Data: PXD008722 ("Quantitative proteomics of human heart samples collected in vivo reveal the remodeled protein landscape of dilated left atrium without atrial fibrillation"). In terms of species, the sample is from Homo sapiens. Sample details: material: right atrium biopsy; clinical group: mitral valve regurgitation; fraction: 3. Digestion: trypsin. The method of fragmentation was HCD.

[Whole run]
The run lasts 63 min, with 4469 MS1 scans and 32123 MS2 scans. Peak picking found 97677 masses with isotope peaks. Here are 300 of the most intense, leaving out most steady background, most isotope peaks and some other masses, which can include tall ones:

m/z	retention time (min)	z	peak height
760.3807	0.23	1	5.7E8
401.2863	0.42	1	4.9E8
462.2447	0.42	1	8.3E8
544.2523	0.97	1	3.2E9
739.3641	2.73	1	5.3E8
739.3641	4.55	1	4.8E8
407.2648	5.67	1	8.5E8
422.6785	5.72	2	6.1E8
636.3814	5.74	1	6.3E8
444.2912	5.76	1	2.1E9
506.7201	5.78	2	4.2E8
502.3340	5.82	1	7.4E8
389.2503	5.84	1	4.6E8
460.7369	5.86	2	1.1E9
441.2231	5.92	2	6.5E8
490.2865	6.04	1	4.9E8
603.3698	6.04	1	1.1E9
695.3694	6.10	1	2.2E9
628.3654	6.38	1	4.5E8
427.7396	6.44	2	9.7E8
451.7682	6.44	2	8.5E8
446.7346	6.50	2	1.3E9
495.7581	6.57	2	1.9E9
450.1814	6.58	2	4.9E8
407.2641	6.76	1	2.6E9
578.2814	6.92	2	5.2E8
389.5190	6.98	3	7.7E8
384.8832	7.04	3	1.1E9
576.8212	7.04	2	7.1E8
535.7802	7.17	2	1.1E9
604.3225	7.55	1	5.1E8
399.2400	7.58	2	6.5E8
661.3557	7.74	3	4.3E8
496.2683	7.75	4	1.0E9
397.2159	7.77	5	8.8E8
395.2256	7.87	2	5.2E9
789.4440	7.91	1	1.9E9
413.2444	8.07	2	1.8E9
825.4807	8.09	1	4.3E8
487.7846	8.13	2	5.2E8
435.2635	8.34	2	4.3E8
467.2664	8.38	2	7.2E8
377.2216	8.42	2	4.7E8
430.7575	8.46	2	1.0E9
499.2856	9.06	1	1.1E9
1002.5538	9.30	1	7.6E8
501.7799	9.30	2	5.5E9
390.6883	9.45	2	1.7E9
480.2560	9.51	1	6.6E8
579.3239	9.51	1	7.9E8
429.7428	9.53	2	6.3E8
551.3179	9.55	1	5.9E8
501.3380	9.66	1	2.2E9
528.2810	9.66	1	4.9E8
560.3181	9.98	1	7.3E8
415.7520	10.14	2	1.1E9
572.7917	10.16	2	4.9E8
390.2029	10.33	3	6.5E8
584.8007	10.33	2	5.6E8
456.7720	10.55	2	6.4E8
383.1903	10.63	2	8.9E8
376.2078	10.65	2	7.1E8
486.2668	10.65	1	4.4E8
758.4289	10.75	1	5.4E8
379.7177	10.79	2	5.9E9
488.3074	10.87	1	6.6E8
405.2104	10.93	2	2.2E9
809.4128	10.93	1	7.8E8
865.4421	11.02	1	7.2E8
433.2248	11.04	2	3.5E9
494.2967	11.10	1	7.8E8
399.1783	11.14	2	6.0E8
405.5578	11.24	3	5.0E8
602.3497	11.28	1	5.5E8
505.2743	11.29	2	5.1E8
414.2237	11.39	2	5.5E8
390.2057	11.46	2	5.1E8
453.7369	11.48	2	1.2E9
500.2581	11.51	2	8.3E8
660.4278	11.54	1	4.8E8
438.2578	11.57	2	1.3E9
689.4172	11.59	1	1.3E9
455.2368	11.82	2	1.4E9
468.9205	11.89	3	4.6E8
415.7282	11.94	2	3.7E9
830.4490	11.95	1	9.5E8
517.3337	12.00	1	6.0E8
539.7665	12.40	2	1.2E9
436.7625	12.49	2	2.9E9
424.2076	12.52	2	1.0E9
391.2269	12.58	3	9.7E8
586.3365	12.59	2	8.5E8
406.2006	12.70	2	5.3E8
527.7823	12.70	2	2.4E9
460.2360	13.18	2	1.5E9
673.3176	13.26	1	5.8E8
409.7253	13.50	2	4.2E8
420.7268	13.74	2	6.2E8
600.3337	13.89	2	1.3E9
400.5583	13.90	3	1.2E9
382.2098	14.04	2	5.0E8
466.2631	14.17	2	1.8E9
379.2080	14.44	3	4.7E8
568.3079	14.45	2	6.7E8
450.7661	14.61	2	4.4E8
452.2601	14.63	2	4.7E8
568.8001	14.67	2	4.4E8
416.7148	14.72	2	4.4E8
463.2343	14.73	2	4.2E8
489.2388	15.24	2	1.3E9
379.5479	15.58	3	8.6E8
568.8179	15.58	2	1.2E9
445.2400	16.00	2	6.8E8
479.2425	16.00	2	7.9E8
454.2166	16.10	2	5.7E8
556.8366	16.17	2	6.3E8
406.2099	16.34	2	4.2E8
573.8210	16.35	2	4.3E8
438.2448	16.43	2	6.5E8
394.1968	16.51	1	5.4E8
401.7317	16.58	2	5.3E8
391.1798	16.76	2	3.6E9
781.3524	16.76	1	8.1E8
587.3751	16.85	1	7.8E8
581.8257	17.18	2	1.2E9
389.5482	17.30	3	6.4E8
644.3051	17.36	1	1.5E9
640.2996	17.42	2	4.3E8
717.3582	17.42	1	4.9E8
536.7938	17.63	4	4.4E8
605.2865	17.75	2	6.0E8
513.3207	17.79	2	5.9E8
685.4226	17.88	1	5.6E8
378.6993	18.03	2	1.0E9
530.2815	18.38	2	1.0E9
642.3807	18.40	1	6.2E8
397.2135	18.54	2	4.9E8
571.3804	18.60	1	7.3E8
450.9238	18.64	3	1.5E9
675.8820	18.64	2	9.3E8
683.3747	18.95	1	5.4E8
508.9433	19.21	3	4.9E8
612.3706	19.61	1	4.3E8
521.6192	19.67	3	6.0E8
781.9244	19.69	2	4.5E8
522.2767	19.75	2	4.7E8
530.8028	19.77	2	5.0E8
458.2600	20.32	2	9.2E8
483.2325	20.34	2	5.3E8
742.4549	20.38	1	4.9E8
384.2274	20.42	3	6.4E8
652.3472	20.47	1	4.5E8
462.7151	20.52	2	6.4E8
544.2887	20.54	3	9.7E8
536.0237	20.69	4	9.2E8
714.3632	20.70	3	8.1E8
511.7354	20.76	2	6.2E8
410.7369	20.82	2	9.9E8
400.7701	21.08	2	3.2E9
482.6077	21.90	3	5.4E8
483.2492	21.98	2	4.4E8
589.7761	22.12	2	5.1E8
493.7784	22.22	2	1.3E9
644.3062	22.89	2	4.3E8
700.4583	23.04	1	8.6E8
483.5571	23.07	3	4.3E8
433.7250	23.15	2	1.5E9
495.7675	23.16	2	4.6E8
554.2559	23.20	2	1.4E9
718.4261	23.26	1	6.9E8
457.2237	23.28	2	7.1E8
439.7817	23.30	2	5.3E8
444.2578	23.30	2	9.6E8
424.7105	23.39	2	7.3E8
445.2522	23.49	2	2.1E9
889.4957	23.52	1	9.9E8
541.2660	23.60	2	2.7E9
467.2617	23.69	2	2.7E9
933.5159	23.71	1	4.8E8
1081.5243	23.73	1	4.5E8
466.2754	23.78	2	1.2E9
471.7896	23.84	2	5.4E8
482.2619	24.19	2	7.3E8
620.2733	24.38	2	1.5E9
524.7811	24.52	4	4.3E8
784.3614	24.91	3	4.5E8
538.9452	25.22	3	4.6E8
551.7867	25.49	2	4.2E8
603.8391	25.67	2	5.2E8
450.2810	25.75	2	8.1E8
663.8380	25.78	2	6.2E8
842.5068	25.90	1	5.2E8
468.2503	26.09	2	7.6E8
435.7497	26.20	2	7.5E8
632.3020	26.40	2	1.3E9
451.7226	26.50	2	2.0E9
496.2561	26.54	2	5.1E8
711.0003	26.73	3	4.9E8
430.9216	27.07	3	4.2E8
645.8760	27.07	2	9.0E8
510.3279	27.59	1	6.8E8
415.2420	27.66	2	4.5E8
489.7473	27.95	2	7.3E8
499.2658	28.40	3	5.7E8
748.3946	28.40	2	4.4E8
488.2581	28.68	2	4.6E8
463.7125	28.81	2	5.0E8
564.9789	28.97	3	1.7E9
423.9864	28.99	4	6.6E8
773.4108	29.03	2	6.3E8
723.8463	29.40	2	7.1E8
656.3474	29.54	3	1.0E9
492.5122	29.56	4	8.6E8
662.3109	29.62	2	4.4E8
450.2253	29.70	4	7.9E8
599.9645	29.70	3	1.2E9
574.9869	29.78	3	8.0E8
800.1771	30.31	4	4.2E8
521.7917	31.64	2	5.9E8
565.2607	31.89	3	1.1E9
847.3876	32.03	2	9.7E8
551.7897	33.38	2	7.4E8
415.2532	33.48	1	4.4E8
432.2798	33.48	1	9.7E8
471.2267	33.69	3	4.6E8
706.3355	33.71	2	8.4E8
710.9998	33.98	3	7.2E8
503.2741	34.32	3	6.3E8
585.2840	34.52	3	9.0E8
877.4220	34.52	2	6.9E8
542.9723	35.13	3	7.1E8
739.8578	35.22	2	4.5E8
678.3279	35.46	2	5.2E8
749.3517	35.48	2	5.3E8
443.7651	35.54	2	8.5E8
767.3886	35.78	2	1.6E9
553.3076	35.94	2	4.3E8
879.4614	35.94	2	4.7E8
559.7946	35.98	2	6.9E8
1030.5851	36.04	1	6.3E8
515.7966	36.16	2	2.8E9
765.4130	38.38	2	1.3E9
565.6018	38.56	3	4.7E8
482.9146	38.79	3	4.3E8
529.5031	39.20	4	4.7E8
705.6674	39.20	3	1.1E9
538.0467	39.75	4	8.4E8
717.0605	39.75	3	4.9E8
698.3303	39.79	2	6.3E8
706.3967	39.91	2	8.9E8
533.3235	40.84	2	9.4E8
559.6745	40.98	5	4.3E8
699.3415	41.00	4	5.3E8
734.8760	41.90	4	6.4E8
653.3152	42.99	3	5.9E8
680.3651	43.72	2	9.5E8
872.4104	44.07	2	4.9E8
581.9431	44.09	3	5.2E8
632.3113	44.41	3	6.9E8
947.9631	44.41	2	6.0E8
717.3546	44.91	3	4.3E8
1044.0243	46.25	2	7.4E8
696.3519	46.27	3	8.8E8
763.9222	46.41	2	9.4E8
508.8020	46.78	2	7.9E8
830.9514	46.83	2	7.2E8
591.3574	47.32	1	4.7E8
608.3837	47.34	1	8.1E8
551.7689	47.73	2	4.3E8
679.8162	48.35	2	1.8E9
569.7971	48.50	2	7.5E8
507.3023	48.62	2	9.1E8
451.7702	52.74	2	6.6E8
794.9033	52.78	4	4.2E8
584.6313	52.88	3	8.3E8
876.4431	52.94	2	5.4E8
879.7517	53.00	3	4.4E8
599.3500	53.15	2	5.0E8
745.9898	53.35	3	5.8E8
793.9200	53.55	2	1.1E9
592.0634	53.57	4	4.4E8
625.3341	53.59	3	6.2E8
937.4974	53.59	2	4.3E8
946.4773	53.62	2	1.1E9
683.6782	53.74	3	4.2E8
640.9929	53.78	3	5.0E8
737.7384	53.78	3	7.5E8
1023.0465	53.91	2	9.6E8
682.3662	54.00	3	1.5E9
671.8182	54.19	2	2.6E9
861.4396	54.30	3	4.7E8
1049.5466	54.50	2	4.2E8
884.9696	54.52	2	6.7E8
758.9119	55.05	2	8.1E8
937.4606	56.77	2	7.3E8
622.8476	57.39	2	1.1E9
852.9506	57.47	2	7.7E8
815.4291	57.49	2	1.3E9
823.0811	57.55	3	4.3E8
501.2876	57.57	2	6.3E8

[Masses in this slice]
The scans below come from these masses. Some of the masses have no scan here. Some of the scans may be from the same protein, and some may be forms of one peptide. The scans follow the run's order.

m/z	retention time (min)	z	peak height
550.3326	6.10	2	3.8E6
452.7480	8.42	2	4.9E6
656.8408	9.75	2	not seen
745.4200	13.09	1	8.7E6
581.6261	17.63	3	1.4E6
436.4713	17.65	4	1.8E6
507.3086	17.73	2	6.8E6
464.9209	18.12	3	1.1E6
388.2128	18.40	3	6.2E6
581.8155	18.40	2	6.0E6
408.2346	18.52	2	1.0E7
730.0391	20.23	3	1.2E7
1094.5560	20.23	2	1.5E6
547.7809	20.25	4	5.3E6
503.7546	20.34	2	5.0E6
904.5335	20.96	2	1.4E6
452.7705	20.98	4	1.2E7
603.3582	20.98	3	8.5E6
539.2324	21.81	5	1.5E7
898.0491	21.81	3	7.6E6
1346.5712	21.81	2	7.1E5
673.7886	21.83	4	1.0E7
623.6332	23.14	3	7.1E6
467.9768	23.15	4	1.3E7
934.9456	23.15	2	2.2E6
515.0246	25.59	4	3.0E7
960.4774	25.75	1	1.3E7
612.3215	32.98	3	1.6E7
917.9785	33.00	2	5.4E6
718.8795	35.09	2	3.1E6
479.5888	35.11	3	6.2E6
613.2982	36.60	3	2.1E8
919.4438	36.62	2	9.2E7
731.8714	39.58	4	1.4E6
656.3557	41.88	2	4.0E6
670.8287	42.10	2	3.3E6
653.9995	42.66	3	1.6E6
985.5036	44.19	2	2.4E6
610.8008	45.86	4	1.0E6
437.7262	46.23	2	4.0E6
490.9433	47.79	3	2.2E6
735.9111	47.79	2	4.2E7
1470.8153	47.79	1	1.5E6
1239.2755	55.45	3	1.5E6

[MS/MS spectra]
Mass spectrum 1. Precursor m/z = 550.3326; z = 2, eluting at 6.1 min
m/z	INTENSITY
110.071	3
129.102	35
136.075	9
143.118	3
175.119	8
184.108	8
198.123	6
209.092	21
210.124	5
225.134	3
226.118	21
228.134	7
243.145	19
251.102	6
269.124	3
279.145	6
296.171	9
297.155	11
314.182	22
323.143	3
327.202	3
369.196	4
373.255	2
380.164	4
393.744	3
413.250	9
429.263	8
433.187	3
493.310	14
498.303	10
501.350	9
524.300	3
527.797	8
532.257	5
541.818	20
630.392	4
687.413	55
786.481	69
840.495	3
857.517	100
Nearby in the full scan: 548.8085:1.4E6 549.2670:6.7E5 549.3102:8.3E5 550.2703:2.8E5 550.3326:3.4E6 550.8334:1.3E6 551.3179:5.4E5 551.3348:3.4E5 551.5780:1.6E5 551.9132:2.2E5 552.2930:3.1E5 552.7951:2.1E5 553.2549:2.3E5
Plausible peptides:
1. NKAVGEKVVR (99%)
Source protein: NADH dehydrogenase [ubiquinone] 1 alpha subcomplex subunit 9, mitochondrial (NDUFA9, Q16795)
Ion assignments: 175.119 is y1 | 225.134 is b2-H2O | 226.118 is b2-NH3 | 228.134 is int AVG | 243.145 is b2 | 296.171 is b3-H2O | 297.155 is b3-NH3 | 314.182 is b3 | 373.255 is y3 | 393.744 is y7++ | 413.250 is b4 | 429.263 is y8++ | 493.310 is y9++ | 501.350 is y4 | 541.818 is p-NH3++ | 630.392 is y5 | 687.413 is y6 | 786.481 is y7 | 840.495 is y8-NH3 | 857.517 is y8

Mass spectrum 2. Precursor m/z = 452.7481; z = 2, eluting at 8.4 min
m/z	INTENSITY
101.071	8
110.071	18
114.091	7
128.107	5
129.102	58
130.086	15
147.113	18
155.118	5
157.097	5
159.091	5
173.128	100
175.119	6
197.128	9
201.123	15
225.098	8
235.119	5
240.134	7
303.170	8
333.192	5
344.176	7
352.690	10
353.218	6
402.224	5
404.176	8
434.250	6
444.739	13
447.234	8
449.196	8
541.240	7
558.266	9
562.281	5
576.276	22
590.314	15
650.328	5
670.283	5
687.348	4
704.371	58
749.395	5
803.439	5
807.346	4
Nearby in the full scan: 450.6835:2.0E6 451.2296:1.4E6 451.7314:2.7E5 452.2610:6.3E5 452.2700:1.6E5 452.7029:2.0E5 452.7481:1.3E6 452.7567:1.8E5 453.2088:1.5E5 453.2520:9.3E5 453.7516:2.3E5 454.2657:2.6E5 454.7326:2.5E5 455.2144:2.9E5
Plausible peptides:
1. TVKENWK (99%)
Source protein: Transcription factor A, mitochondrial (TFAM, Q00059)
Ion assignments: 129.102 is y1-H2O | 130.086 is y1-NH3 | 147.113 is y1 | 159.091 is Imm-W | 173.128 is a2 | 201.123 is b2 | 333.192 is y2 | 344.176 is y5-NH3++ | 352.690 is y5++ | 402.224 is y6++ | 447.234 is y3 | 558.266 is y4-H2O | 576.276 is y4 | 687.348 is y5-NH3 | 704.371 is y5 | 803.439 is y6

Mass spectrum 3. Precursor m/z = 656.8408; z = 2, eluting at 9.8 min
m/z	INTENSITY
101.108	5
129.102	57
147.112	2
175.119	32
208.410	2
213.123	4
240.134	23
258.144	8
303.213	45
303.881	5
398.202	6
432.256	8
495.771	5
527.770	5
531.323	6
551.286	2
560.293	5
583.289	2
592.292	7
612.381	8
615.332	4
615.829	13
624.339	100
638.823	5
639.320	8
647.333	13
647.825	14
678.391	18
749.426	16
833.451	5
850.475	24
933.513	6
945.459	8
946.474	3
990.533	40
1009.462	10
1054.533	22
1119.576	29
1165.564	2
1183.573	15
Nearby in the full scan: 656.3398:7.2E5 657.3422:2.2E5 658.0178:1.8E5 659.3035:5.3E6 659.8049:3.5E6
Plausible peptides:
1. KEGM(ox)TAFVEKR via the M+1 peak (99%)
Source protein: Enoyl-CoA hydratase, mitochondrial (ECHS1, P30084)
Ion assignments: 101.108 is a1 | 175.119 is y1 | 240.134 is b2-H2O | 258.144 is b2 | 303.213 is y2 | 398.202 is b4-CH4SO | 432.256 is y3 | 495.771 is y9-CH4SO++ | 527.770 is y9++ | 531.323 is y4 | 560.293 is y10-CH4SO++ | 583.289 is y10-H2O++ | 592.292 is y10++ | 624.339 is p-CH4SO++ | 647.333 is p-H2O++ | 647.825 is p-NH3++ | 678.391 is y5 | 749.426 is y6 | 833.451 is y7-NH3 | 850.475 is y7 | 933.513 is y8-CH4SO | 945.459 is b9-CH4SO | 990.533 is y9-CH4SO | 1009.462 is b9 | 1054.533 is y9 | 1119.576 is y10-CH4SO | 1165.564 is y10-H2O | 1183.573 is y10

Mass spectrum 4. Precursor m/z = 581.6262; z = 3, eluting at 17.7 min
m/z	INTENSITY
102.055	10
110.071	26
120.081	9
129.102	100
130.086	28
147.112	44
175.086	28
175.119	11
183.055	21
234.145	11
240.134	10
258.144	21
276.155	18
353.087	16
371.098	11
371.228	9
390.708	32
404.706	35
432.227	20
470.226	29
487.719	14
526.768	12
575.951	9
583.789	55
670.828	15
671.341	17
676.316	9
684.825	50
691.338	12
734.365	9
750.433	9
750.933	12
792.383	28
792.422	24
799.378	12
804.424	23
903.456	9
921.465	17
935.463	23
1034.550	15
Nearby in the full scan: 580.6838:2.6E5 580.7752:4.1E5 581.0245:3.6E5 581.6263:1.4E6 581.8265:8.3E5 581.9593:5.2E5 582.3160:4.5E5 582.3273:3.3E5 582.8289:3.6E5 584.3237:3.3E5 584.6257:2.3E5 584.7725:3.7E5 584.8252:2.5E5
Plausible peptides:
1. RKEQEHMINW(ox)VEK (90%)
Source protein: ATP synthase peripheral stalk subunit b, mitochondrial (ATP5PB, P24539)
Ion assignments: 102.055 is Imm-E | 110.071 is Imm-H | 129.102 is y1-H2O | 130.086 is y1-NH3 | 147.112 is y1 | 258.144 is y2-H2O | 276.155 is y2 | 404.706 is b6++ | 470.226 is b7++ | 526.768 is b8++ | 575.951 is p-NH3+++ | 583.789 is b9++ | 671.341 is b5 | 676.316 is b10-NH3++ | 684.825 is b10++ | 691.338 is y5 | 734.365 is b11++ | 804.424 is y6 | 935.463 is y7

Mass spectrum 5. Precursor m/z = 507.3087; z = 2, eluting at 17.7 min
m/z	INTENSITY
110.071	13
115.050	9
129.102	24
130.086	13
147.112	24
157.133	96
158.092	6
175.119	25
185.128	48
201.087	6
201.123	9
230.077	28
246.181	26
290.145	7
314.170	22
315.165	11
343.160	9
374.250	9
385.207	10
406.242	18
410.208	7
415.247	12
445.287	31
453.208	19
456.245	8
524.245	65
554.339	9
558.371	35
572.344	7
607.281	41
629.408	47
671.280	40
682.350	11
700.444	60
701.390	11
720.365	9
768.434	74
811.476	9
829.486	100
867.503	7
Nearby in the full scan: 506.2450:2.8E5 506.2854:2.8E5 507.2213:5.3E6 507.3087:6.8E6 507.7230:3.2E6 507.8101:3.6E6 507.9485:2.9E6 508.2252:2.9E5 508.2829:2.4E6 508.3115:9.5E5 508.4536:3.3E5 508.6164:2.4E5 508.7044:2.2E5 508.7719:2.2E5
Plausible peptides:
1. AIEAALAARK (99%)
Source protein: Delta-1-pyrroline-5-carboxylate dehydrogenase, mitochondrial (ALDH4A1, P30038)
Ion assignments: 129.102 is y1-H2O | 130.086 is y1-NH3 | 147.112 is y1 | 157.133 is a2 | 185.128 is b2 | 201.087 is int EA | 314.170 is b3 | 374.250 is y3 | 385.207 is b4 | 406.242 is y8-H2O++ | 415.247 is y8++ | 445.287 is y4 | 456.245 is b5 | 558.371 is y5 | 629.408 is y6 | 700.444 is y7 | 811.476 is y8-H2O | 829.486 is y8 | 867.503 is b9
Probably co-isolated: GGDLM(ox)AYDR (2+), giving 115.050 is b2 | 175.119 is y1 | 230.077 is b3 | 290.145 is y2 | 343.160 is b4 | 453.208 is y3 | 524.245 is y4 | 671.280 is y5

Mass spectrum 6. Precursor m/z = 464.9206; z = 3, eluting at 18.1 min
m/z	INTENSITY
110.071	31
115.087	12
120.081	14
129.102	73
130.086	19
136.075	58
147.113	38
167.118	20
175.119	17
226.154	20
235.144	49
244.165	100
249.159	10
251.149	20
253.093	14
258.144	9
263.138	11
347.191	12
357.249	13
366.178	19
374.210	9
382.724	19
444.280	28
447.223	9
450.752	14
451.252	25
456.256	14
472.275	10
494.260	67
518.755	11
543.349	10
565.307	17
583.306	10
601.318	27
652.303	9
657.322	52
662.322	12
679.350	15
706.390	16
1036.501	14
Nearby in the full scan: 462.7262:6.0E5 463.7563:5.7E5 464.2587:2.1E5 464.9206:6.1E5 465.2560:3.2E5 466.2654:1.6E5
Plausible peptides:
1. LHKGENIEDIPK (99%)
Source protein: Coiled-coil domain-containing protein 25 (CCDC25, Q86WR0)
Ion assignments: 110.071 is Imm-H | 129.102 is y1-H2O | 130.086 is y1-NH3 | 147.113 is y1 | 226.154 is y2-H2O | 244.165 is y2 | 251.149 is b2 | 357.249 is y3 | 472.275 is y4 | 518.755 is b9++ | 565.307 is b5 | 583.306 is y5-H2O | 601.318 is y5 | 662.322 is b6-NH3 | 679.350 is b6 | 1036.501 is b9

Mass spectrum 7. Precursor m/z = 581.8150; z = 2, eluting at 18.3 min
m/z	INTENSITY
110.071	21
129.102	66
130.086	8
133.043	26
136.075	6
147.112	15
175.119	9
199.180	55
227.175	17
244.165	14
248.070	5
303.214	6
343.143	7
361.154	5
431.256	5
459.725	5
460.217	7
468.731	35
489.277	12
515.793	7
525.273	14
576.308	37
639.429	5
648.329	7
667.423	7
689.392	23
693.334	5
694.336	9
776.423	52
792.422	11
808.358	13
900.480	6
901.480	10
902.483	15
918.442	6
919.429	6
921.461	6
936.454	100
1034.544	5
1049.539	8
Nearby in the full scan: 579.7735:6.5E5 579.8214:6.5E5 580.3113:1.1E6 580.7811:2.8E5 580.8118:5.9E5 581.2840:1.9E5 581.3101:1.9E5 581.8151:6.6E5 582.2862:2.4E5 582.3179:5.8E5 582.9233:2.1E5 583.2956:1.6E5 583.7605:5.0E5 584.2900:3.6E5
Plausible peptides:
1. LLC(cam)SLSGERK (99%)
Source protein: Protein C19orf12 (C19orf12, Q9NSK7)
Ion assignments: 129.102 is y1-H2O | 130.086 is y1-NH3 | 133.043 is Imm-C(cam) | 147.112 is y1 | 199.180 is a2 | 227.175 is b2 | 248.070 is int C(cam)S | 303.214 is y2 | 343.143 is int LC(cam)S-H2O | 361.154 is int LC(cam)S | 459.725 is y8-H2O++ | 460.217 is y8-NH3++ | 468.731 is y8++ | 489.277 is y4 | 525.273 is y9++ | 576.308 is y5 | 689.392 is y6 | 776.423 is y7 | 918.442 is y8-H2O | 919.429 is y8-NH3 | 936.454 is y8 | 1049.539 is y9

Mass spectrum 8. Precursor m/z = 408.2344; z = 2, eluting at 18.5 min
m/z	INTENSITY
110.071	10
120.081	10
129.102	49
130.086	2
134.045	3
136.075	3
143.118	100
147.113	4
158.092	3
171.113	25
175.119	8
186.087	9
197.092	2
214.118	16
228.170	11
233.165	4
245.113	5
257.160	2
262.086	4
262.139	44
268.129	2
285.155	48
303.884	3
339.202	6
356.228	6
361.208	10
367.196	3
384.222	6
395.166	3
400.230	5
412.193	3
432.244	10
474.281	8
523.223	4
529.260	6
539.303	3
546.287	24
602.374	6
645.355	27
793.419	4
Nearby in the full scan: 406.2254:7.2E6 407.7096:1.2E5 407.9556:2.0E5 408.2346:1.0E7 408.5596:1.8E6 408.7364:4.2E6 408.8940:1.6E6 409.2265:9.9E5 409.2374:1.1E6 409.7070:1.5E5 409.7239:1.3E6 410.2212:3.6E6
Plausible peptides:
1. GIVNAVKD (99%)
Source protein: NADH dehydrogenase [ubiquinone] 1 alpha subcomplex subunit 9, mitochondrial (NDUFA9, Q16795)
Ion assignments: 134.045 is y1 | 143.118 is a2 | 158.092 is int NA-CO | 171.113 is b2 | 186.087 is int NA | 214.118 is int VN | 228.170 is int VK | 245.113 is y2-NH3 | 262.139 is y2 | 285.155 is int VNA | 356.228 is a4 | 361.208 is y3 | 367.196 is b4-NH3 | 384.222 is b4 | 432.244 is y4 | 529.260 is y5-NH3 | 546.287 is y5 | 645.355 is y6

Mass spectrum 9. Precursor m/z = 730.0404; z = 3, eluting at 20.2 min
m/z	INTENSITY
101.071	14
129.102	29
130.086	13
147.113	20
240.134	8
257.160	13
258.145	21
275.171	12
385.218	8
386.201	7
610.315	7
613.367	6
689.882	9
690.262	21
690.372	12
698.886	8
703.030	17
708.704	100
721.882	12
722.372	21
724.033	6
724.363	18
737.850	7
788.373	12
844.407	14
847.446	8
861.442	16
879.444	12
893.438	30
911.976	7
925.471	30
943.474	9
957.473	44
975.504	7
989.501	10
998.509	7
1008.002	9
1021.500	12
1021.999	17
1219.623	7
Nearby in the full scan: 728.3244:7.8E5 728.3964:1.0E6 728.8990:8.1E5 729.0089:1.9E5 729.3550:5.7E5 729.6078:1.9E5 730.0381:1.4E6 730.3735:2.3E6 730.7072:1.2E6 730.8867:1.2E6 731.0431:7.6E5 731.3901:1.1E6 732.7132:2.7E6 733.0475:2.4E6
Plausible peptides:
1. IRDEM(ox)VATEQERTPLQQK (90%)
Source protein: Sarcoplasmic/endoplasmic reticulum calcium ATPase 2 (ATP2A2, P16615)
Ion assignments: 101.071 is Imm-Q | 129.102 is y1-H2O | 130.086 is y1-NH3 | 147.113 is y1 | 257.160 is y2-H2O | 258.145 is y2-NH3 | 275.171 is y2 | 385.218 is b3 | 386.201 is y3-NH3 | 613.367 is y5 | 708.704 is p-CH4SO+++ | 724.033 is p-H2O+++ | 724.363 is p-NH3+++ | 737.850 is b12++ | 788.373 is b13++ | 893.438 is b15++ | 957.473 is b16++ | 1021.500 is b17++ | 1021.999 is b17++ iso1

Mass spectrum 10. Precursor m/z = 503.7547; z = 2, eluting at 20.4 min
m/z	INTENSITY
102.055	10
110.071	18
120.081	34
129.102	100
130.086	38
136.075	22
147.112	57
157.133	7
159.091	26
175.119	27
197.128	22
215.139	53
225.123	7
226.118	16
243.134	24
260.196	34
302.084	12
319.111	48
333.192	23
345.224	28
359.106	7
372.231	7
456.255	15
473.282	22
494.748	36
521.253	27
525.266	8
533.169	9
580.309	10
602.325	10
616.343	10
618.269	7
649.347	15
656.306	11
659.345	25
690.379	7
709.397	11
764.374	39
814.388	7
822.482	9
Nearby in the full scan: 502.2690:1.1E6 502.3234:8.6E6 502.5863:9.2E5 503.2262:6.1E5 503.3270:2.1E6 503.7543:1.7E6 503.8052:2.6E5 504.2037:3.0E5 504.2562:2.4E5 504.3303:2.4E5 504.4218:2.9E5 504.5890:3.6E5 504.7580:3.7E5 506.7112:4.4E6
Plausible peptides:
1. EIDKGMWK (99%)
Source protein: Ubiquinol-cytochrome c reductase complex assembly factor 2 (UQCC2, Q9BRT2)
Ion assignments: 102.055 is a1 | 129.102 is y1-H2O | 130.086 is y1-NH3 | 147.112 is y1 | 159.091 is Imm-W | 215.139 is a2 | 225.123 is b2-H2O | 243.134 is b2 | 333.192 is y2 | 494.748 is p-H2O++ | 521.253 is y4 | 525.266 is b5-H2O | 649.347 is y5 | 656.306 is b6-H2O | 764.374 is y6

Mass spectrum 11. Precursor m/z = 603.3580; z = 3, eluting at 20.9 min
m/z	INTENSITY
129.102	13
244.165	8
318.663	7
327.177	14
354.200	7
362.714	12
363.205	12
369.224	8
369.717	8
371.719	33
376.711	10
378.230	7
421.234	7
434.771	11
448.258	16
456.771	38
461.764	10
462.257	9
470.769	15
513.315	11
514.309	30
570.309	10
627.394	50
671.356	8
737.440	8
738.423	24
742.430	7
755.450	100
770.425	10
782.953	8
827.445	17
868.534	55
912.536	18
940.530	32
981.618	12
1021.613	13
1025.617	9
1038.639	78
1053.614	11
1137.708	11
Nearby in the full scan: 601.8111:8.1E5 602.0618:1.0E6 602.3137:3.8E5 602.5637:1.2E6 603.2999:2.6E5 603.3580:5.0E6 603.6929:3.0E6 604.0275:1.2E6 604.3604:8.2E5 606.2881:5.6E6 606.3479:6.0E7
Plausible peptides:
1. RGKNNTVGLIQLNRPK (99%)
Source protein: Enoyl-CoA hydratase, mitochondrial (ECHS1, P30084)
Ion assignments: 129.102 is y1-H2O | 244.165 is y2 | 327.177 is b6-H2O++ | 369.717 is y6-NH3++ | 376.711 is b7-H2O++ | 378.230 is y6++ | 434.771 is y7++ | 461.764 is b9-H2O++ | 462.257 is b9-NH3++ | 470.769 is b9++ | 514.309 is y4 | 570.309 is b5 | 627.394 is y5 | 671.356 is b6 | 738.423 is y6-NH3 | 742.430 is a7 | 755.450 is y6 | 770.425 is b7 | 782.953 is b14++ | 827.445 is b8 | 868.534 is y7 | 912.536 is a9 | 940.530 is b9 | 981.618 is y8 | 1021.613 is y9-NH3 | 1025.617 is a10 | 1038.639 is y9 | 1053.614 is b10 | 1137.708 is y10

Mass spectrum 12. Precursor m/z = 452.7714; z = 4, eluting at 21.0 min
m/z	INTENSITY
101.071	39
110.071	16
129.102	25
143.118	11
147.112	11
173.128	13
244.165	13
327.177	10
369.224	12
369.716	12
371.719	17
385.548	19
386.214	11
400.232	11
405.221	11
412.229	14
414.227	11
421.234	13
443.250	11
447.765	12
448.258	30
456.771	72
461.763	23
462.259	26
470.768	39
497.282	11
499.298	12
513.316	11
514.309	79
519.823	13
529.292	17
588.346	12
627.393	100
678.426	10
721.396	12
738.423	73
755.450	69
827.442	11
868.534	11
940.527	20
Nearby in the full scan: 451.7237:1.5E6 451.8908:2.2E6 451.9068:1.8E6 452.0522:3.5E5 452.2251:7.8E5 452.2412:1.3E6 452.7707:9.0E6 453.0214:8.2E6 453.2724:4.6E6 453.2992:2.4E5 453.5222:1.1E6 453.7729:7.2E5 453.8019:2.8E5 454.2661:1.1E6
The same neutral mass as scan 11, at another charge and at about the same time. Shared peaks include that scan's b8, b9, b9++, y2, y4, y5, y6 and y7.
Plausible peptides:
1. RGKNNTVGLIQLNRPK (99%)
Source protein: Enoyl-CoA hydratase, mitochondrial (ECHS1, P30084)
Ion assignments: 101.071 is Imm-Q | 129.102 is y1-H2O | 147.112 is y1 | 244.165 is y2 | 327.177 is b6-H2O++ | 369.716 is y6-NH3++ | 405.221 is b8-H2O++ | 414.227 is b8++ | 461.763 is b9-H2O++ | 462.259 is b9-NH3++ | 470.768 is b9++ | 497.282 is y4-NH3 | 514.309 is y4 | 519.823 is y9++ | 627.393 is y5 | 738.423 is y6-NH3 | 755.450 is y6 | 827.442 is b8 | 868.534 is y7 | 940.527 is b9

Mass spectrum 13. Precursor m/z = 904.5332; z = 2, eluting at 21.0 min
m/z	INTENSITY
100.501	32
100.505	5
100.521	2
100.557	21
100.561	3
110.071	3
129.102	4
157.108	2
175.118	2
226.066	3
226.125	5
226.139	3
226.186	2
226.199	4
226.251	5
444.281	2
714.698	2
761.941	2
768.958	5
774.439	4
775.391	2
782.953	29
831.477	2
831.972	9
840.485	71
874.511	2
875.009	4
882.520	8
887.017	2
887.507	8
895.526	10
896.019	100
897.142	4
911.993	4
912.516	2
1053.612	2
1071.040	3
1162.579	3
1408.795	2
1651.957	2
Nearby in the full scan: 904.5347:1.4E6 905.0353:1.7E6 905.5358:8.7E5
Plausible peptides:
1. RGKNNTVGLIQLNRPK (90%)
Source protein: Enoyl-CoA hydratase, mitochondrial (ECHS1, P30084)
Ion assignments: 129.102 is y1-H2O | 774.439 is b14-NH3++ | 782.953 is b14++ | 831.477 is b15++ | 895.526 is p-H2O++ | 896.019 is p-NH3++ | 1053.612 is b10 | 1408.795 is b13 | 1651.957 is y15

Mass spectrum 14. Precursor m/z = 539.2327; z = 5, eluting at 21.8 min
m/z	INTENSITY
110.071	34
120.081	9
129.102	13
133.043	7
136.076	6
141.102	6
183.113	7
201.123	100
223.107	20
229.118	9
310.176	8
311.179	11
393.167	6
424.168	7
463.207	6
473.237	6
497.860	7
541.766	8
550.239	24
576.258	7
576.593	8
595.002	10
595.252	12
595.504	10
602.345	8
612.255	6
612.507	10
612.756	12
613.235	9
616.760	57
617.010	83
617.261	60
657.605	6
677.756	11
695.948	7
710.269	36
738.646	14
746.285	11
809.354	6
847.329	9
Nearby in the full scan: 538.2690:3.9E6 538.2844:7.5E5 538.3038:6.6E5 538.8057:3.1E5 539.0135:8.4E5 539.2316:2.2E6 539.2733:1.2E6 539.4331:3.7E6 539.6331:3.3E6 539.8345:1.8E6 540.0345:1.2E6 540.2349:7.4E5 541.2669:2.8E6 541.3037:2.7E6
Plausible peptides:
1. DLSYKDRHWHEAC(cam)FHC(cam)SQC(cam)R (99%)
Source protein: Four and a half LIM domains protein 2 (FHL2, Q14192)
Ion assignments: 110.071 is Imm-H | 120.081 is Imm-F | 133.043 is Imm-C(cam) | 136.076 is Imm-Y | 201.123 is a2 | 229.118 is b2 | 424.168 is y6++ | 463.207 is y3 | 497.860 is y11+++ | 550.239 is y4 | 613.235 is y9++ | 657.605 is y14+++ | 677.756 is y10++ | 695.948 is y15+++ | 710.269 is y5 | 738.646 is y16+++ | 746.285 is y11++ | 847.329 is y6

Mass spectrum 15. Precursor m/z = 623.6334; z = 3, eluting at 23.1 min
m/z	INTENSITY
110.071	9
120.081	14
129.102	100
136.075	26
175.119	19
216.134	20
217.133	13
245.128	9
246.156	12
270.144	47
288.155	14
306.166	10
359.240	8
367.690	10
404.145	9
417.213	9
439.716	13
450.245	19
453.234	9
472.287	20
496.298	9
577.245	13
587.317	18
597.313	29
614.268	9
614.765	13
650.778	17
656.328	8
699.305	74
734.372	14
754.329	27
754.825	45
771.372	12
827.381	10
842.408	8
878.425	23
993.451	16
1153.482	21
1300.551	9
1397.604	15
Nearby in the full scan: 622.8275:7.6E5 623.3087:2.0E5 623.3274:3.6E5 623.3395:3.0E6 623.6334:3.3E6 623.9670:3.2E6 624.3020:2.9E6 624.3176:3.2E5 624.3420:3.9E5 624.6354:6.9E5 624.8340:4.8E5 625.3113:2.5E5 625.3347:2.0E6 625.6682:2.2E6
Plausible peptides:
1. SKKQPFC(cam)DGSHFFQR (99%)
Source protein: CDGSH iron-sulfur domain-containing protein 3, mitochondrial (CISD3, P0C7P0)
Ion assignments: 110.071 is Imm-H | 120.081 is Imm-F | 175.119 is y1 | 216.134 is b2 | 217.133 is int PF-CO | 245.128 is int PF | 367.690 is y5++ | 439.716 is y7++ | 450.245 is y3 | 472.287 is b4 | 577.245 is y9++ | 597.313 is y4 | 650.778 is y10++ | 699.305 is y11++ | 734.372 is y5 | 754.329 is y12-H2O++ | 754.825 is y12-NH3++ | 827.381 is y13++ | 878.425 is y7 | 993.451 is y8 | 1153.482 is y9 | 1300.551 is y10 | 1397.604 is y11

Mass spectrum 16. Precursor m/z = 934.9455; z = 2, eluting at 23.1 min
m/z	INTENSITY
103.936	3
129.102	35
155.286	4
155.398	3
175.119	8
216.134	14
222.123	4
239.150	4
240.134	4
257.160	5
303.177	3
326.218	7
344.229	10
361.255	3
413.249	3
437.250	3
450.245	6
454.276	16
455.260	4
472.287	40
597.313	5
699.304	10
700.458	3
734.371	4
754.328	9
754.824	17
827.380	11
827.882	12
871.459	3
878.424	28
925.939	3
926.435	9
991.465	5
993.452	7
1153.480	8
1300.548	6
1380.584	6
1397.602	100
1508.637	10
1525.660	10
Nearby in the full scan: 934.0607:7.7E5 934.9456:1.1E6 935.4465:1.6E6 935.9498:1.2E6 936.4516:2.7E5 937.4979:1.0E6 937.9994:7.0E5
The same neutral mass as scan 15, at another charge and at about the same time. Recurring here: that scan's y5, y7, y8, y9, y10, y11, y11++ and y13++.
Plausible peptides:
1. SKKQPFC(cam)DGSHFFQR (99%)
Source protein: CDGSH iron-sulfur domain-containing protein 3, mitochondrial (CISD3, P0C7P0)
Ion assignments: 175.119 is y1 | 216.134 is b2 | 257.160 is int KQ | 303.177 is y2 | 326.218 is b3-H2O | 344.229 is b3 | 450.245 is y3 | 454.276 is b4-H2O | 455.260 is b4-NH3 | 472.287 is b4 | 597.313 is y4 | 699.304 is y11++ | 734.371 is y5 | 754.328 is y12-H2O++ | 754.824 is y12-NH3++ | 827.380 is y13++ | 827.882 is y13++ iso1 | 878.424 is y7 | 925.939 is p-H2O++ | 926.435 is p-NH3++ | 991.465 is b8 | 993.452 is y8 | 1153.480 is y9 | 1300.548 is y10 | 1380.584 is y11-NH3 | 1397.602 is y11 | 1508.637 is y12-NH3 | 1525.660 is y12

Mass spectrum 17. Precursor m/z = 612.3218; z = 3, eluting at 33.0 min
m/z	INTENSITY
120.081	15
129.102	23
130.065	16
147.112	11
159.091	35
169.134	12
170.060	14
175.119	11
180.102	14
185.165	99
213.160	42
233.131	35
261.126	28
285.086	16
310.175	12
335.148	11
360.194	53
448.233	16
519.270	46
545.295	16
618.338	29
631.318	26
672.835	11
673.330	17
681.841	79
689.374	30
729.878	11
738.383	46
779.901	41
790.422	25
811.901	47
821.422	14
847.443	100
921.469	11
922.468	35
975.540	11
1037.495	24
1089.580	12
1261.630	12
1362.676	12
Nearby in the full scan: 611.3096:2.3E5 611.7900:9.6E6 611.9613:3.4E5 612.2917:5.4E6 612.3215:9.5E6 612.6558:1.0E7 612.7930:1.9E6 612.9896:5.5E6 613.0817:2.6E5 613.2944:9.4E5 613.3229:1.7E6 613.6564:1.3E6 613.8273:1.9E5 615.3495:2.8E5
Plausible peptides:
1. VIM(ox)ITGDNKGTAVAIC(cam)R (99%)
Source protein: Sarcoplasmic/endoplasmic reticulum calcium ATPase 2 (ATP2A2, P16615)
Ion assignments: 175.119 is y1 | 185.165 is a2 | 213.160 is b2 | 233.131 is int IM(ox)-CO | 261.126 is int IM(ox) | 335.148 is y2 | 360.194 is b3 | 448.233 is y3 | 519.270 is y4 | 545.295 is y10++ | 618.338 is y5 | 631.318 is y12++ | 672.835 is y13-H2O++ | 673.330 is y13-NH3++ | 681.841 is y13++ | 689.374 is y6 | 729.878 is y14-NH3++ | 738.383 is y14++ | 779.901 is y15-CH4SO++ | 790.422 is y7 | 811.901 is y15++ | 847.443 is y8 | 975.540 is y9 | 1089.580 is y10 | 1261.630 is y12 | 1362.676 is y13

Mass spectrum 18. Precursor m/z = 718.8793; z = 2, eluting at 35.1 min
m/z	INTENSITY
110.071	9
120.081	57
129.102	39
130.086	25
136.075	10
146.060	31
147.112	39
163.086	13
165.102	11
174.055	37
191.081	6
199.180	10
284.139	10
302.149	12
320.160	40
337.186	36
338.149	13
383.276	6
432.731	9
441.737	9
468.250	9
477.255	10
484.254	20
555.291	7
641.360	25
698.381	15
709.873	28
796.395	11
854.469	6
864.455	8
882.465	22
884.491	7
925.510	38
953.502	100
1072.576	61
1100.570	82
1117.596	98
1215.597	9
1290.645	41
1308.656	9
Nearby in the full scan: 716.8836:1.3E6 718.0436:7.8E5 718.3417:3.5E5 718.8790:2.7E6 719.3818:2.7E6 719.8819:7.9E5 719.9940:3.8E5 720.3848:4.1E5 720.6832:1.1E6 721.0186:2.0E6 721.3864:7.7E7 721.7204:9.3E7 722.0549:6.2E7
Plausible peptides:
1. ILREEGPSAFW(kyn)K (90%)
Source protein: Electrogenic aspartate/glutamate antiporter SLC25A12, mitochondrial (SLC25A12, O75746)
Ion assignments: 120.081 is Imm-F | 129.102 is y1-H2O | 130.086 is y1-NH3 | 147.112 is y1 | 199.180 is a2 | 320.160 is y2-NH3 | 337.186 is y2 | 338.149 is int FW(kyn) | 383.276 is b3 | 432.731 is b8-H2O++ | 441.737 is b8++ | 468.250 is b9-H2O++ | 477.255 is b9++ | 484.254 is y3 | 555.291 is y4 | 641.360 is b5 | 698.381 is b6 | 709.873 is p-H2O++ | 796.395 is y7 | 854.469 is a8 | 864.455 is b8-H2O | 882.465 is b8 | 925.510 is a9 | 953.502 is b9 | 1072.576 is a10 | 1100.570 is b10 | 1290.645 is b11

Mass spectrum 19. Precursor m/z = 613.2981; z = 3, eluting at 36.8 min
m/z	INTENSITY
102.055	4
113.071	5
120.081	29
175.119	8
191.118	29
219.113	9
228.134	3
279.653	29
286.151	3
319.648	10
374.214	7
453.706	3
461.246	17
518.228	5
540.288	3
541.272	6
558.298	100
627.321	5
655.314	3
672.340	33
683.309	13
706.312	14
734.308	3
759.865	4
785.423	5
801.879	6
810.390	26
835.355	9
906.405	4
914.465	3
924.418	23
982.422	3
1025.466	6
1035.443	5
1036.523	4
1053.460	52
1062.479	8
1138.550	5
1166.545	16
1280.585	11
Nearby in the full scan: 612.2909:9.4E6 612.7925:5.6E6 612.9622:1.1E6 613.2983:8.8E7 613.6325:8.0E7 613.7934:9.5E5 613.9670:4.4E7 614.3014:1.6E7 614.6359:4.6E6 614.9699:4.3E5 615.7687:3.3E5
Plausible peptides:
1. AFTGREFDELNPSAQR (99%)
Source protein: Sarcoplasmic/endoplasmic reticulum calcium ATPase 2 (ATP2A2, P16615)
Ion assignments: 102.055 is Imm-E | 120.081 is Imm-F | 175.119 is y1 | 191.118 is a2 | 219.113 is b2 | 228.134 is int LN | 279.653 is y5++ | 286.151 is y2-NH3 | 374.214 is y3 | 453.706 is b8-H2O++ | 461.246 is y4 | 518.228 is b9-H2O++ | 540.288 is y5-H2O | 541.272 is y5-NH3 | 558.298 is y5 | 655.314 is y6-NH3 | 672.340 is y6 | 759.865 is y13++ | 785.423 is y7 | 801.879 is y14-NH3++ | 810.390 is y14++ | 906.405 is b8-H2O | 914.465 is y8 | 924.418 is b8 | 1025.466 is a9 | 1035.443 is b9-H2O | 1053.460 is b9 | 1138.550 is a10 | 1166.545 is b10 | 1280.585 is b11

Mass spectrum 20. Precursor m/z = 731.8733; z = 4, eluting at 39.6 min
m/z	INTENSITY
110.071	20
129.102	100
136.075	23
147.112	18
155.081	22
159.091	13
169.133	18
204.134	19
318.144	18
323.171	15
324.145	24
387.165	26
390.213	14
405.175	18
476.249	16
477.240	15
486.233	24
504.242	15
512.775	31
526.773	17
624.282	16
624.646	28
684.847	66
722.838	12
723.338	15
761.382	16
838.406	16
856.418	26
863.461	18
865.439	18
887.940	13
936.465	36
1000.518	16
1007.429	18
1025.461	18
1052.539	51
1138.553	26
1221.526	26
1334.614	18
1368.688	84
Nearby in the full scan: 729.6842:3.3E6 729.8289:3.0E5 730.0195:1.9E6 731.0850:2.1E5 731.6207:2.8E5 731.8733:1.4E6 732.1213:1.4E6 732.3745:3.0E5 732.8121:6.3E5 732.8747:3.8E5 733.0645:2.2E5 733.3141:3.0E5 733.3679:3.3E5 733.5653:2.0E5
Plausible peptides:
1. KYYGTKDPVPGYSVPAAEHSTITAWGK via the M+1 peak (90%)
Source protein: Nicotinamide phosphoribosyltransferase (NAMPT, P43490)
Ion assignments: 110.071 is Imm-H | 129.102 is y1-H2O | 136.075 is Imm-Y | 147.112 is y1 | 155.081 is int PG | 159.091 is Imm-W | 204.134 is y2 | 318.144 is int PGY | 390.213 is y3 | 405.175 is int PGYS | 477.240 is b8++ | 504.242 is int PGYSV | 526.773 is b9++ | 624.646 is y18+++ | 684.847 is y13++ | 838.406 is b7-H2O | 856.418 is b7 | 863.461 is y8 | 887.940 is y17++ | 936.465 is y18++ | 1000.518 is y9 | 1052.539 is b9 | 1368.688 is y13

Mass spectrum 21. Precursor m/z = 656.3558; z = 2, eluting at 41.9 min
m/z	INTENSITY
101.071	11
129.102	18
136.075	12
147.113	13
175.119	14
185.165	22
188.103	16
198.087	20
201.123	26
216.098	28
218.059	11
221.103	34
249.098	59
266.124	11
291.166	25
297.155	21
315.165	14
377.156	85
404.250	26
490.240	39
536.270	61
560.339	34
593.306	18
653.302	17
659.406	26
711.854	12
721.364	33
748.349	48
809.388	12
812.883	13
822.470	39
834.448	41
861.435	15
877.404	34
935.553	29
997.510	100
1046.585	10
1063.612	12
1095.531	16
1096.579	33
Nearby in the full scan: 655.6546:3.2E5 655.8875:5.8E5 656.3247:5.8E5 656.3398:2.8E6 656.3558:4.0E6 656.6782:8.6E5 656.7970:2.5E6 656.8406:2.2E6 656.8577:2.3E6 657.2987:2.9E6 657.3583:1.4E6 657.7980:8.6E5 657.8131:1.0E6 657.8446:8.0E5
Plausible peptides:
1. (pyro)-QHQLYVGVLGSK (99%)
Source protein: N(G),N(G)-dimethylarginine dimethylaminohydrolase 1 (DDAH1, O94760)
Ion assignments: 101.071 is Imm-Q | 129.102 is y1-H2O | 136.075 is Imm-Y | 147.113 is y1 | 221.103 is a2 | 249.098 is b2 | 266.124 is int HQ | 291.166 is y3 | 377.156 is b3 | 404.250 is y4 | 490.240 is b4 | 560.339 is y6 | 653.302 is b5 | 659.406 is y7 | 809.388 is b7 | 822.470 is y8 | 935.553 is y9 | 1046.585 is y10-NH3 | 1063.612 is y10

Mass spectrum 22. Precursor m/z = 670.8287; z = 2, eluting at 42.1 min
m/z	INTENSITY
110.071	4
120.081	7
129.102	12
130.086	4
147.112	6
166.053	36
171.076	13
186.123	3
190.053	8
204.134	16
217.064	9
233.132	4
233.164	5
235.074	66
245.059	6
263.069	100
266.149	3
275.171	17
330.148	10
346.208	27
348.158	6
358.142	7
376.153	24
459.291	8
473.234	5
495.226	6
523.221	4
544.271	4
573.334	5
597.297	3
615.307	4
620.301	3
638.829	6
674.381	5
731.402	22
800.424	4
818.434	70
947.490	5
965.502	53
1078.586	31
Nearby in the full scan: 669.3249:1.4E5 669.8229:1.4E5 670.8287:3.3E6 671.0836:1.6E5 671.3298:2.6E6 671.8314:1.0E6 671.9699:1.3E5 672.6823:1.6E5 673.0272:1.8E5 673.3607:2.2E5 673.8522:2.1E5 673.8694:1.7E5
Plausible peptides:
1. N(deam)M(ox)LFSGTNIAAGK (99%)
Source protein: Sarcoplasmic/endoplasmic reticulum calcium ATPase 2 (ATP2A2, P16615) (or a close relative)
Ion assignments: 120.081 is Imm-F | 129.102 is y1-H2O | 130.086 is y1-NH3 | 147.112 is y1 | 186.123 is y2-H2O | 204.134 is y2 | 235.074 is a2 | 245.059 is b2-H2O | 263.069 is b2 | 275.171 is y3 | 346.208 is y4 | 348.158 is a3 | 358.142 is b3-H2O | 376.153 is b3 | 459.291 is y5 | 495.226 is a4 | 523.221 is b4 | 573.334 is y6 | 638.829 is p-CH4SO++ | 674.381 is y7 | 731.402 is y8 | 800.424 is y9-H2O | 818.434 is y9 | 947.490 is y10-H2O | 965.502 is y10 | 1078.586 is y11

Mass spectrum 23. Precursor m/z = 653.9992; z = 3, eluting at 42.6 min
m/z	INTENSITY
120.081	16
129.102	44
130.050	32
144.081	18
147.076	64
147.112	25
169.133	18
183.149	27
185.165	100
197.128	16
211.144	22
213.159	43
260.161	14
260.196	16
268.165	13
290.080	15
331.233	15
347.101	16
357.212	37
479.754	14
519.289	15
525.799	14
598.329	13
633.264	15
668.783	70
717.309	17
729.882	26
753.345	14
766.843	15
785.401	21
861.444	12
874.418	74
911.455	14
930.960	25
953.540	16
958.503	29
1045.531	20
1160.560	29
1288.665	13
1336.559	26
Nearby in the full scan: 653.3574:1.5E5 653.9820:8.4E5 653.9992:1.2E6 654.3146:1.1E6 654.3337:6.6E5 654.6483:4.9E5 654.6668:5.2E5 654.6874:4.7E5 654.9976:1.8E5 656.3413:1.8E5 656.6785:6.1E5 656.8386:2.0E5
Plausible peptides:
1. VLC(cam)Q(deam)GLKDSPC(cam)QLEALK (99%)
Source protein: Ribonuclease inhibitor (RNH1, P13489)
Ion assignments: 129.102 is y1-H2O | 147.112 is y1 | 185.165 is a2 | 213.159 is b2 | 260.196 is y2 | 290.080 is int C(cam)Q(deam) | 331.233 is y3 | 347.101 is int C(cam)Q(deam)G | 357.212 is int LKD | 479.754 is y8++ | 729.882 is y13++ | 785.401 is y14-H2O++ | 861.444 is y7 | 874.418 is y15++ | 930.960 is y16++ | 958.503 is y8 | 1045.531 is y9 | 1160.560 is y10 | 1288.665 is y11

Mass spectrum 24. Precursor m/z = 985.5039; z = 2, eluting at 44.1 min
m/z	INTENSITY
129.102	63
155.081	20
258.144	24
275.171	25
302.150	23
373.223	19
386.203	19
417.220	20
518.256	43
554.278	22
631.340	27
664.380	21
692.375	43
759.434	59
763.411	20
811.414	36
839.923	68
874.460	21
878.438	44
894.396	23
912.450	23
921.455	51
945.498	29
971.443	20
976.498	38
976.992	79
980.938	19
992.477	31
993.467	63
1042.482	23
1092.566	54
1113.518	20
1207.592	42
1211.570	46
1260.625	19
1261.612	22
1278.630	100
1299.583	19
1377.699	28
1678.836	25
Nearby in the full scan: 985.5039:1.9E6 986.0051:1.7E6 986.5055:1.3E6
Plausible peptides:
1. KYGPFVADFADKLNEQK (99%)
Source protein: ATP synthase peripheral stalk subunit b, mitochondrial (ATP5PB, P24539)
Ion assignments: 129.102 is y1-H2O | 155.081 is int GP | 258.144 is y2-NH3 | 275.171 is y2 | 302.150 is int GPF | 386.203 is y3-H2O | 518.256 is y4 | 631.340 is y5 | 664.380 is a6 | 692.375 is b6 | 759.434 is y6 | 763.411 is b7 | 811.414 is y14++ | 839.923 is y15++ | 874.460 is y7 | 878.438 is b8 | 912.450 is b16++ | 921.455 is y16++ | 945.498 is y8 | 976.498 is p-H2O++ | 976.992 is p-NH3++ | 1092.566 is y9 | 1207.592 is y10 | 1211.570 is b11 | 1260.625 is y11-H2O | 1261.612 is y11-NH3 | 1278.630 is y11 | 1377.699 is y12 | 1678.836 is y15

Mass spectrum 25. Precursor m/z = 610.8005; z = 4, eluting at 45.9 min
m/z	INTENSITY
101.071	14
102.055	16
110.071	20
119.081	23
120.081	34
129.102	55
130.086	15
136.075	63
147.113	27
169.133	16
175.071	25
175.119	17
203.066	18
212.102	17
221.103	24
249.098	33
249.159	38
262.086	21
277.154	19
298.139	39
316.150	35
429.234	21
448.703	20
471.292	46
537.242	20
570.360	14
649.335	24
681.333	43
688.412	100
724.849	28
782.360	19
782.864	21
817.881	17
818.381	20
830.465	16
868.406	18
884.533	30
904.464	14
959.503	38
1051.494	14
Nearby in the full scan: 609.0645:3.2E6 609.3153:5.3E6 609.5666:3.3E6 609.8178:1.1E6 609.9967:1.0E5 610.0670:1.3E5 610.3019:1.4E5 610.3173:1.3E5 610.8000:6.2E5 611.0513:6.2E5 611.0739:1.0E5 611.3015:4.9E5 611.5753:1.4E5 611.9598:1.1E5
Plausible peptides:
1. DSIIYLTADSPNVM(ox)TTFRHDK (99%)
Source protein: tRNA methyltransferase 10 homolog C (TRMT10C, Q7L0Y3)
Ion assignments: 110.071 is Imm-H | 120.081 is Imm-F | 129.102 is y1-H2O | 130.086 is y1-NH3 | 136.075 is Imm-Y | 147.113 is y1 | 175.071 is a2 | 203.066 is b2 | 212.102 is int PN | 249.159 is int IY-CO | 277.154 is int IY | 298.139 is b3-H2O | 316.150 is b3 | 429.234 is b4 | 649.335 is y11-CH4SO++ | 681.333 is y11++ | 724.849 is y12++ | 782.360 is y13++ | 782.864 is y13++ iso1 | 817.881 is y14++ | 818.381 is y14++ iso1 | 868.406 is y15++ | 904.464 is y7 | 1051.494 is y8

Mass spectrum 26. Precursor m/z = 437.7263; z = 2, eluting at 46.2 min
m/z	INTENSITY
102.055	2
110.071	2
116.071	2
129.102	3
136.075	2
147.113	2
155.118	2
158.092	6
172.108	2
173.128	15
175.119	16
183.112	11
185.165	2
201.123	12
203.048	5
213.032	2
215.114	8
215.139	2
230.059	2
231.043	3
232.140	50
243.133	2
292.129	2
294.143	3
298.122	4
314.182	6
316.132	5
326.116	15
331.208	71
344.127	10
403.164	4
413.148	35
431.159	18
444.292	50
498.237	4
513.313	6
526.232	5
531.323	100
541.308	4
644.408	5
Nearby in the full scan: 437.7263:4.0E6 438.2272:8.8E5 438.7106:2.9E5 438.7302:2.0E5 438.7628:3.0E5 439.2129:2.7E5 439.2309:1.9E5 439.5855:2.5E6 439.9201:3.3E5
Plausible peptides:
1. C(pyrocam)SLSLVGR (75%)
Source protein: Four and a half LIM domains protein 2 (FHL2, Q14192), if the peptide is right
Ion assignments: 158.092 is y1-NH3 | 173.128 is int SL-CO | 175.119 is y1 | 183.112 is int SL-H2O | 201.123 is int SL | 203.048 is a2 | 213.032 is b2-H2O | 215.114 is y2-NH3 | 231.043 is b2 | 232.140 is y2 | 314.182 is y3-NH3 | 316.132 is a3 | 326.116 is b3-H2O | 331.208 is y3 | 344.127 is b3 | 403.164 is a4 | 413.148 is b4-H2O | 431.159 is b4 | 444.292 is y4 | 513.313 is y5-H2O | 526.232 is b5-H2O | 531.323 is y5 | 644.408 is y6

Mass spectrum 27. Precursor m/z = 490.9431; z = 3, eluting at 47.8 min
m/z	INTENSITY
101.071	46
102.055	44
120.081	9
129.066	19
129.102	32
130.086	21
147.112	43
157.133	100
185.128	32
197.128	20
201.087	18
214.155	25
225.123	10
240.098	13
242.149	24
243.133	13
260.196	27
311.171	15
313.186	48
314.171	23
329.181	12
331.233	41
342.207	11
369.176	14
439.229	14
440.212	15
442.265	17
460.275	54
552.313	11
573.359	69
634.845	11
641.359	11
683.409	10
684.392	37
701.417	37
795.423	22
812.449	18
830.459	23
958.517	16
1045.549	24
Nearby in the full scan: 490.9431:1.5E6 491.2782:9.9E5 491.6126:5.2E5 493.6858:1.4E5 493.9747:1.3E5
Plausible peptides:
1. AIQLSGAEQLEALK (99%)
Source protein: COP9 signalosome complex subunit 4 (COPS4, Q9BT78)
Ion assignments: 101.071 is Imm-Q | 102.055 is Imm-E | 129.066 is int GA | 129.102 is y1-H2O | 130.086 is y1-NH3 | 147.112 is y1 | 157.133 is a2 | 185.128 is b2 | 201.087 is int AE | 214.155 is int IQ-CO | 225.123 is int LE-H2O | 242.149 is int IQ | 243.133 is int LE | 260.196 is y2 | 311.171 is int QLS-H2O | 313.186 is b3 | 314.171 is int LEA | 329.181 is int QLS | 331.233 is y3 | 342.207 is y6-H2O++ | 442.265 is y4-H2O | 460.275 is y4 | 552.313 is b6-H2O | 573.359 is y5 | 634.845 is y12-H2O++ | 641.359 is b7 | 683.409 is y6-H2O | 684.392 is y6-NH3 | 701.417 is y6 | 812.449 is y7-H2O | 830.459 is y7 | 958.517 is y9 | 1045.549 is y10

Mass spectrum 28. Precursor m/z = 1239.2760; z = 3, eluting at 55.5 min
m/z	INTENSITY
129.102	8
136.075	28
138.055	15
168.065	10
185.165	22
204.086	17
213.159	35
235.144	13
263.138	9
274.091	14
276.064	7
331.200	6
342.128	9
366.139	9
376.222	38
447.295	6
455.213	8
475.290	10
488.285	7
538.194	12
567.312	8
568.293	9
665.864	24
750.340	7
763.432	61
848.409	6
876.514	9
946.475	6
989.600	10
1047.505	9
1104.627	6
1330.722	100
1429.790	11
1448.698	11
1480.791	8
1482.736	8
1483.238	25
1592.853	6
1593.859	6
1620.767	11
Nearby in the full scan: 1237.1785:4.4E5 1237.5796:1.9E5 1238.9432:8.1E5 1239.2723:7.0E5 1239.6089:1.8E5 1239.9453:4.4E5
Plausible peptides:
1. LVYVC(cam)DPVLGDKWDGEGSMYVPEDLLPVYKEK via the M+2 peak (90%)
Source protein: Pyridoxal kinase (PDXK, O00764)
Ion assignments: 129.102 is y1-H2O | 136.075 is Imm-Y | 185.165 is a2 | 213.159 is b2 | 235.144 is int VY-CO | 263.138 is int VY | 276.064 is int C(cam)D | 342.128 is int PED | 376.222 is b3 | 447.295 is a4 | 455.213 is int PEDL | 475.290 is b4 | 488.285 is int PVYK | 538.194 is int YVC(cam)D | 567.312 is y4 | 568.293 is int PEDLL | 665.864 is y11++ | 750.340 is b6 | 763.432 is y6 | 876.514 is y7 | 946.475 is b8 | 989.600 is y8 | 1104.627 is y9 | 1330.722 is y11 | 1429.790 is y12 | 1482.736 is y26++ | 1483.238 is y26++ iso1 | 1592.853 is y13 | 1593.859 is y13 iso1

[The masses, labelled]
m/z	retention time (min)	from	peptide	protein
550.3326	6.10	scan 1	NKAVGEKVVR	NDUFA9
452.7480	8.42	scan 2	TVKENWK	TFAM
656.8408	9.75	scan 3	KEGM(ox)TAFVEKR via the M+1 peak	ECHS1
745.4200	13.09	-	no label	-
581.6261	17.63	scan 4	RKEQEHMINW(ox)VEK	ATP5PB
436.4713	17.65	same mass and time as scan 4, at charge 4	RKEQEHMINW(ox)VEK	ATP5PB
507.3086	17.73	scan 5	AIEAALAARK	ALDH4A1
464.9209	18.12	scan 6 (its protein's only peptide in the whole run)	LHKGENIEDIPK	CCDC25 (rests on one peptide)
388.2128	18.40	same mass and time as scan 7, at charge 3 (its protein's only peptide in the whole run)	LLC(cam)SLSGERK	C19orf12 (rests on one peptide)
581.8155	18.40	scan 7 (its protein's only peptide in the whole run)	LLC(cam)SLSGERK	C19orf12 (rests on one peptide)
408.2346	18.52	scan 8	GIVNAVKD	NDUFA9
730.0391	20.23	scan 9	IRDEM(ox)VATEQERTPLQQK	ATP2A2
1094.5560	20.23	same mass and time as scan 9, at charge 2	IRDEM(ox)VATEQERTPLQQK	ATP2A2
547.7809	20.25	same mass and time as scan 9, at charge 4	IRDEM(ox)VATEQERTPLQQK	ATP2A2
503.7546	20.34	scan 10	EIDKGMWK	UQCC2
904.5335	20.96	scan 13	RGKNNTVGLIQLNRPK	ECHS1
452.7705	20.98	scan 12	RGKNNTVGLIQLNRPK	ECHS1
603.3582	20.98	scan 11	RGKNNTVGLIQLNRPK	ECHS1
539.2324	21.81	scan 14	DLSYKDRHWHEAC(cam)FHC(cam)SQC(cam)R	FHL2
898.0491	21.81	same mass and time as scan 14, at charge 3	DLSYKDRHWHEAC(cam)FHC(cam)SQC(cam)R	FHL2
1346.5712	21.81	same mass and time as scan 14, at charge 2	DLSYKDRHWHEAC(cam)FHC(cam)SQC(cam)R	FHL2
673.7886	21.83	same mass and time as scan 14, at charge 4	DLSYKDRHWHEAC(cam)FHC(cam)SQC(cam)R	FHL2
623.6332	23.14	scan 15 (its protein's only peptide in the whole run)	SKKQPFC(cam)DGSHFFQR	CISD3 (rests on one peptide)
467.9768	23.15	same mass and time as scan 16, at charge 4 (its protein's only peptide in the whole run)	SKKQPFC(cam)DGSHFFQR	CISD3 (rests on one peptide)
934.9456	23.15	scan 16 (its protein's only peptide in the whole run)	SKKQPFC(cam)DGSHFFQR	CISD3 (rests on one peptide)
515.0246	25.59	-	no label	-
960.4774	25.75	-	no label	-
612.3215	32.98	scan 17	VIM(ox)ITGDNKGTAVAIC(cam)R	ATP2A2
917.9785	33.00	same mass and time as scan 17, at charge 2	VIM(ox)ITGDNKGTAVAIC(cam)R	ATP2A2
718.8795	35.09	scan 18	ILREEGPSAFW(kyn)K	SLC25A12
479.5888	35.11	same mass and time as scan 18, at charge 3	ILREEGPSAFW(kyn)K	SLC25A12
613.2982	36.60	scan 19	AFTGREFDELNPSAQR	ATP2A2
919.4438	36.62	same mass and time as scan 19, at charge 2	AFTGREFDELNPSAQR	ATP2A2
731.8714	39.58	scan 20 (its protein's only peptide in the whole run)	KYYGTKDPVPGYSVPAAEHSTITAWGK via the M+1 peak	NAMPT (rests on one peptide)
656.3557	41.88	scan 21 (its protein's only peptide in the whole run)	(pyro)-QHQLYVGVLGSK	DDAH1 (rests on one peptide)
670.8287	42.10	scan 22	N(deam)M(ox)LFSGTNIAAGK	ATP2A2 (or a close relative)
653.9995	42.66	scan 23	VLC(cam)Q(deam)GLKDSPC(cam)QLEALK	RNH1
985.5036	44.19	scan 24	KYGPFVADFADKLNEQK	ATP5PB
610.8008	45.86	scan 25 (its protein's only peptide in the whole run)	DSIIYLTADSPNVM(ox)TTFRHDK	TRMT10C (rests on one peptide)
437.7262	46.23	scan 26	C(pyrocam)SLSLVGR (uncertain)	FHL2, if the peptide is right
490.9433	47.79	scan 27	AIQLSGAEQLEALK	COPS4
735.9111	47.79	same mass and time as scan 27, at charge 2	AIQLSGAEQLEALK	COPS4
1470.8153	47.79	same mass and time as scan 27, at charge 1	AIQLSGAEQLEALK	COPS4
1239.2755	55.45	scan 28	LVYVC(cam)DPVLGDKWDGEGSMYVPEDLLPVYKEK via the M+2 peak	PDXK

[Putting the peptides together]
- Scans 1 and 8: 2 peptides of NADH dehydrogenase [ubiquinone] 1 alpha subcomplex subunit 9, mitochondrial (NDUFA9, Q16795). These scans cover residues 183-192 and 248-255 of its 377 residues.
- Scans 3, 11, 12 and 13: 2 peptides of Enoyl-CoA hydratase, mitochondrial (ECHS1, P30084). These scans cover residues 41-56 and 273-283 of its 290 residues.
- Scans 4 and 24: 2 peptides of ATP synthase peripheral stalk subunit b, mitochondrial (ATP5PB, P24539). These scans cover residues 115-131 and 209-221 of its 256 residues.
- Scans 9, 17, 19 and 22: 4 peptides of Sarcoplasmic/endoplasmic reticulum calcium ATPase 2 (ATP2A2, P16615). These scans cover residues 206-218, 235-252, 620-636 and 651-666 of its 1042 residues. 1 of the peptides could also come from a close relative.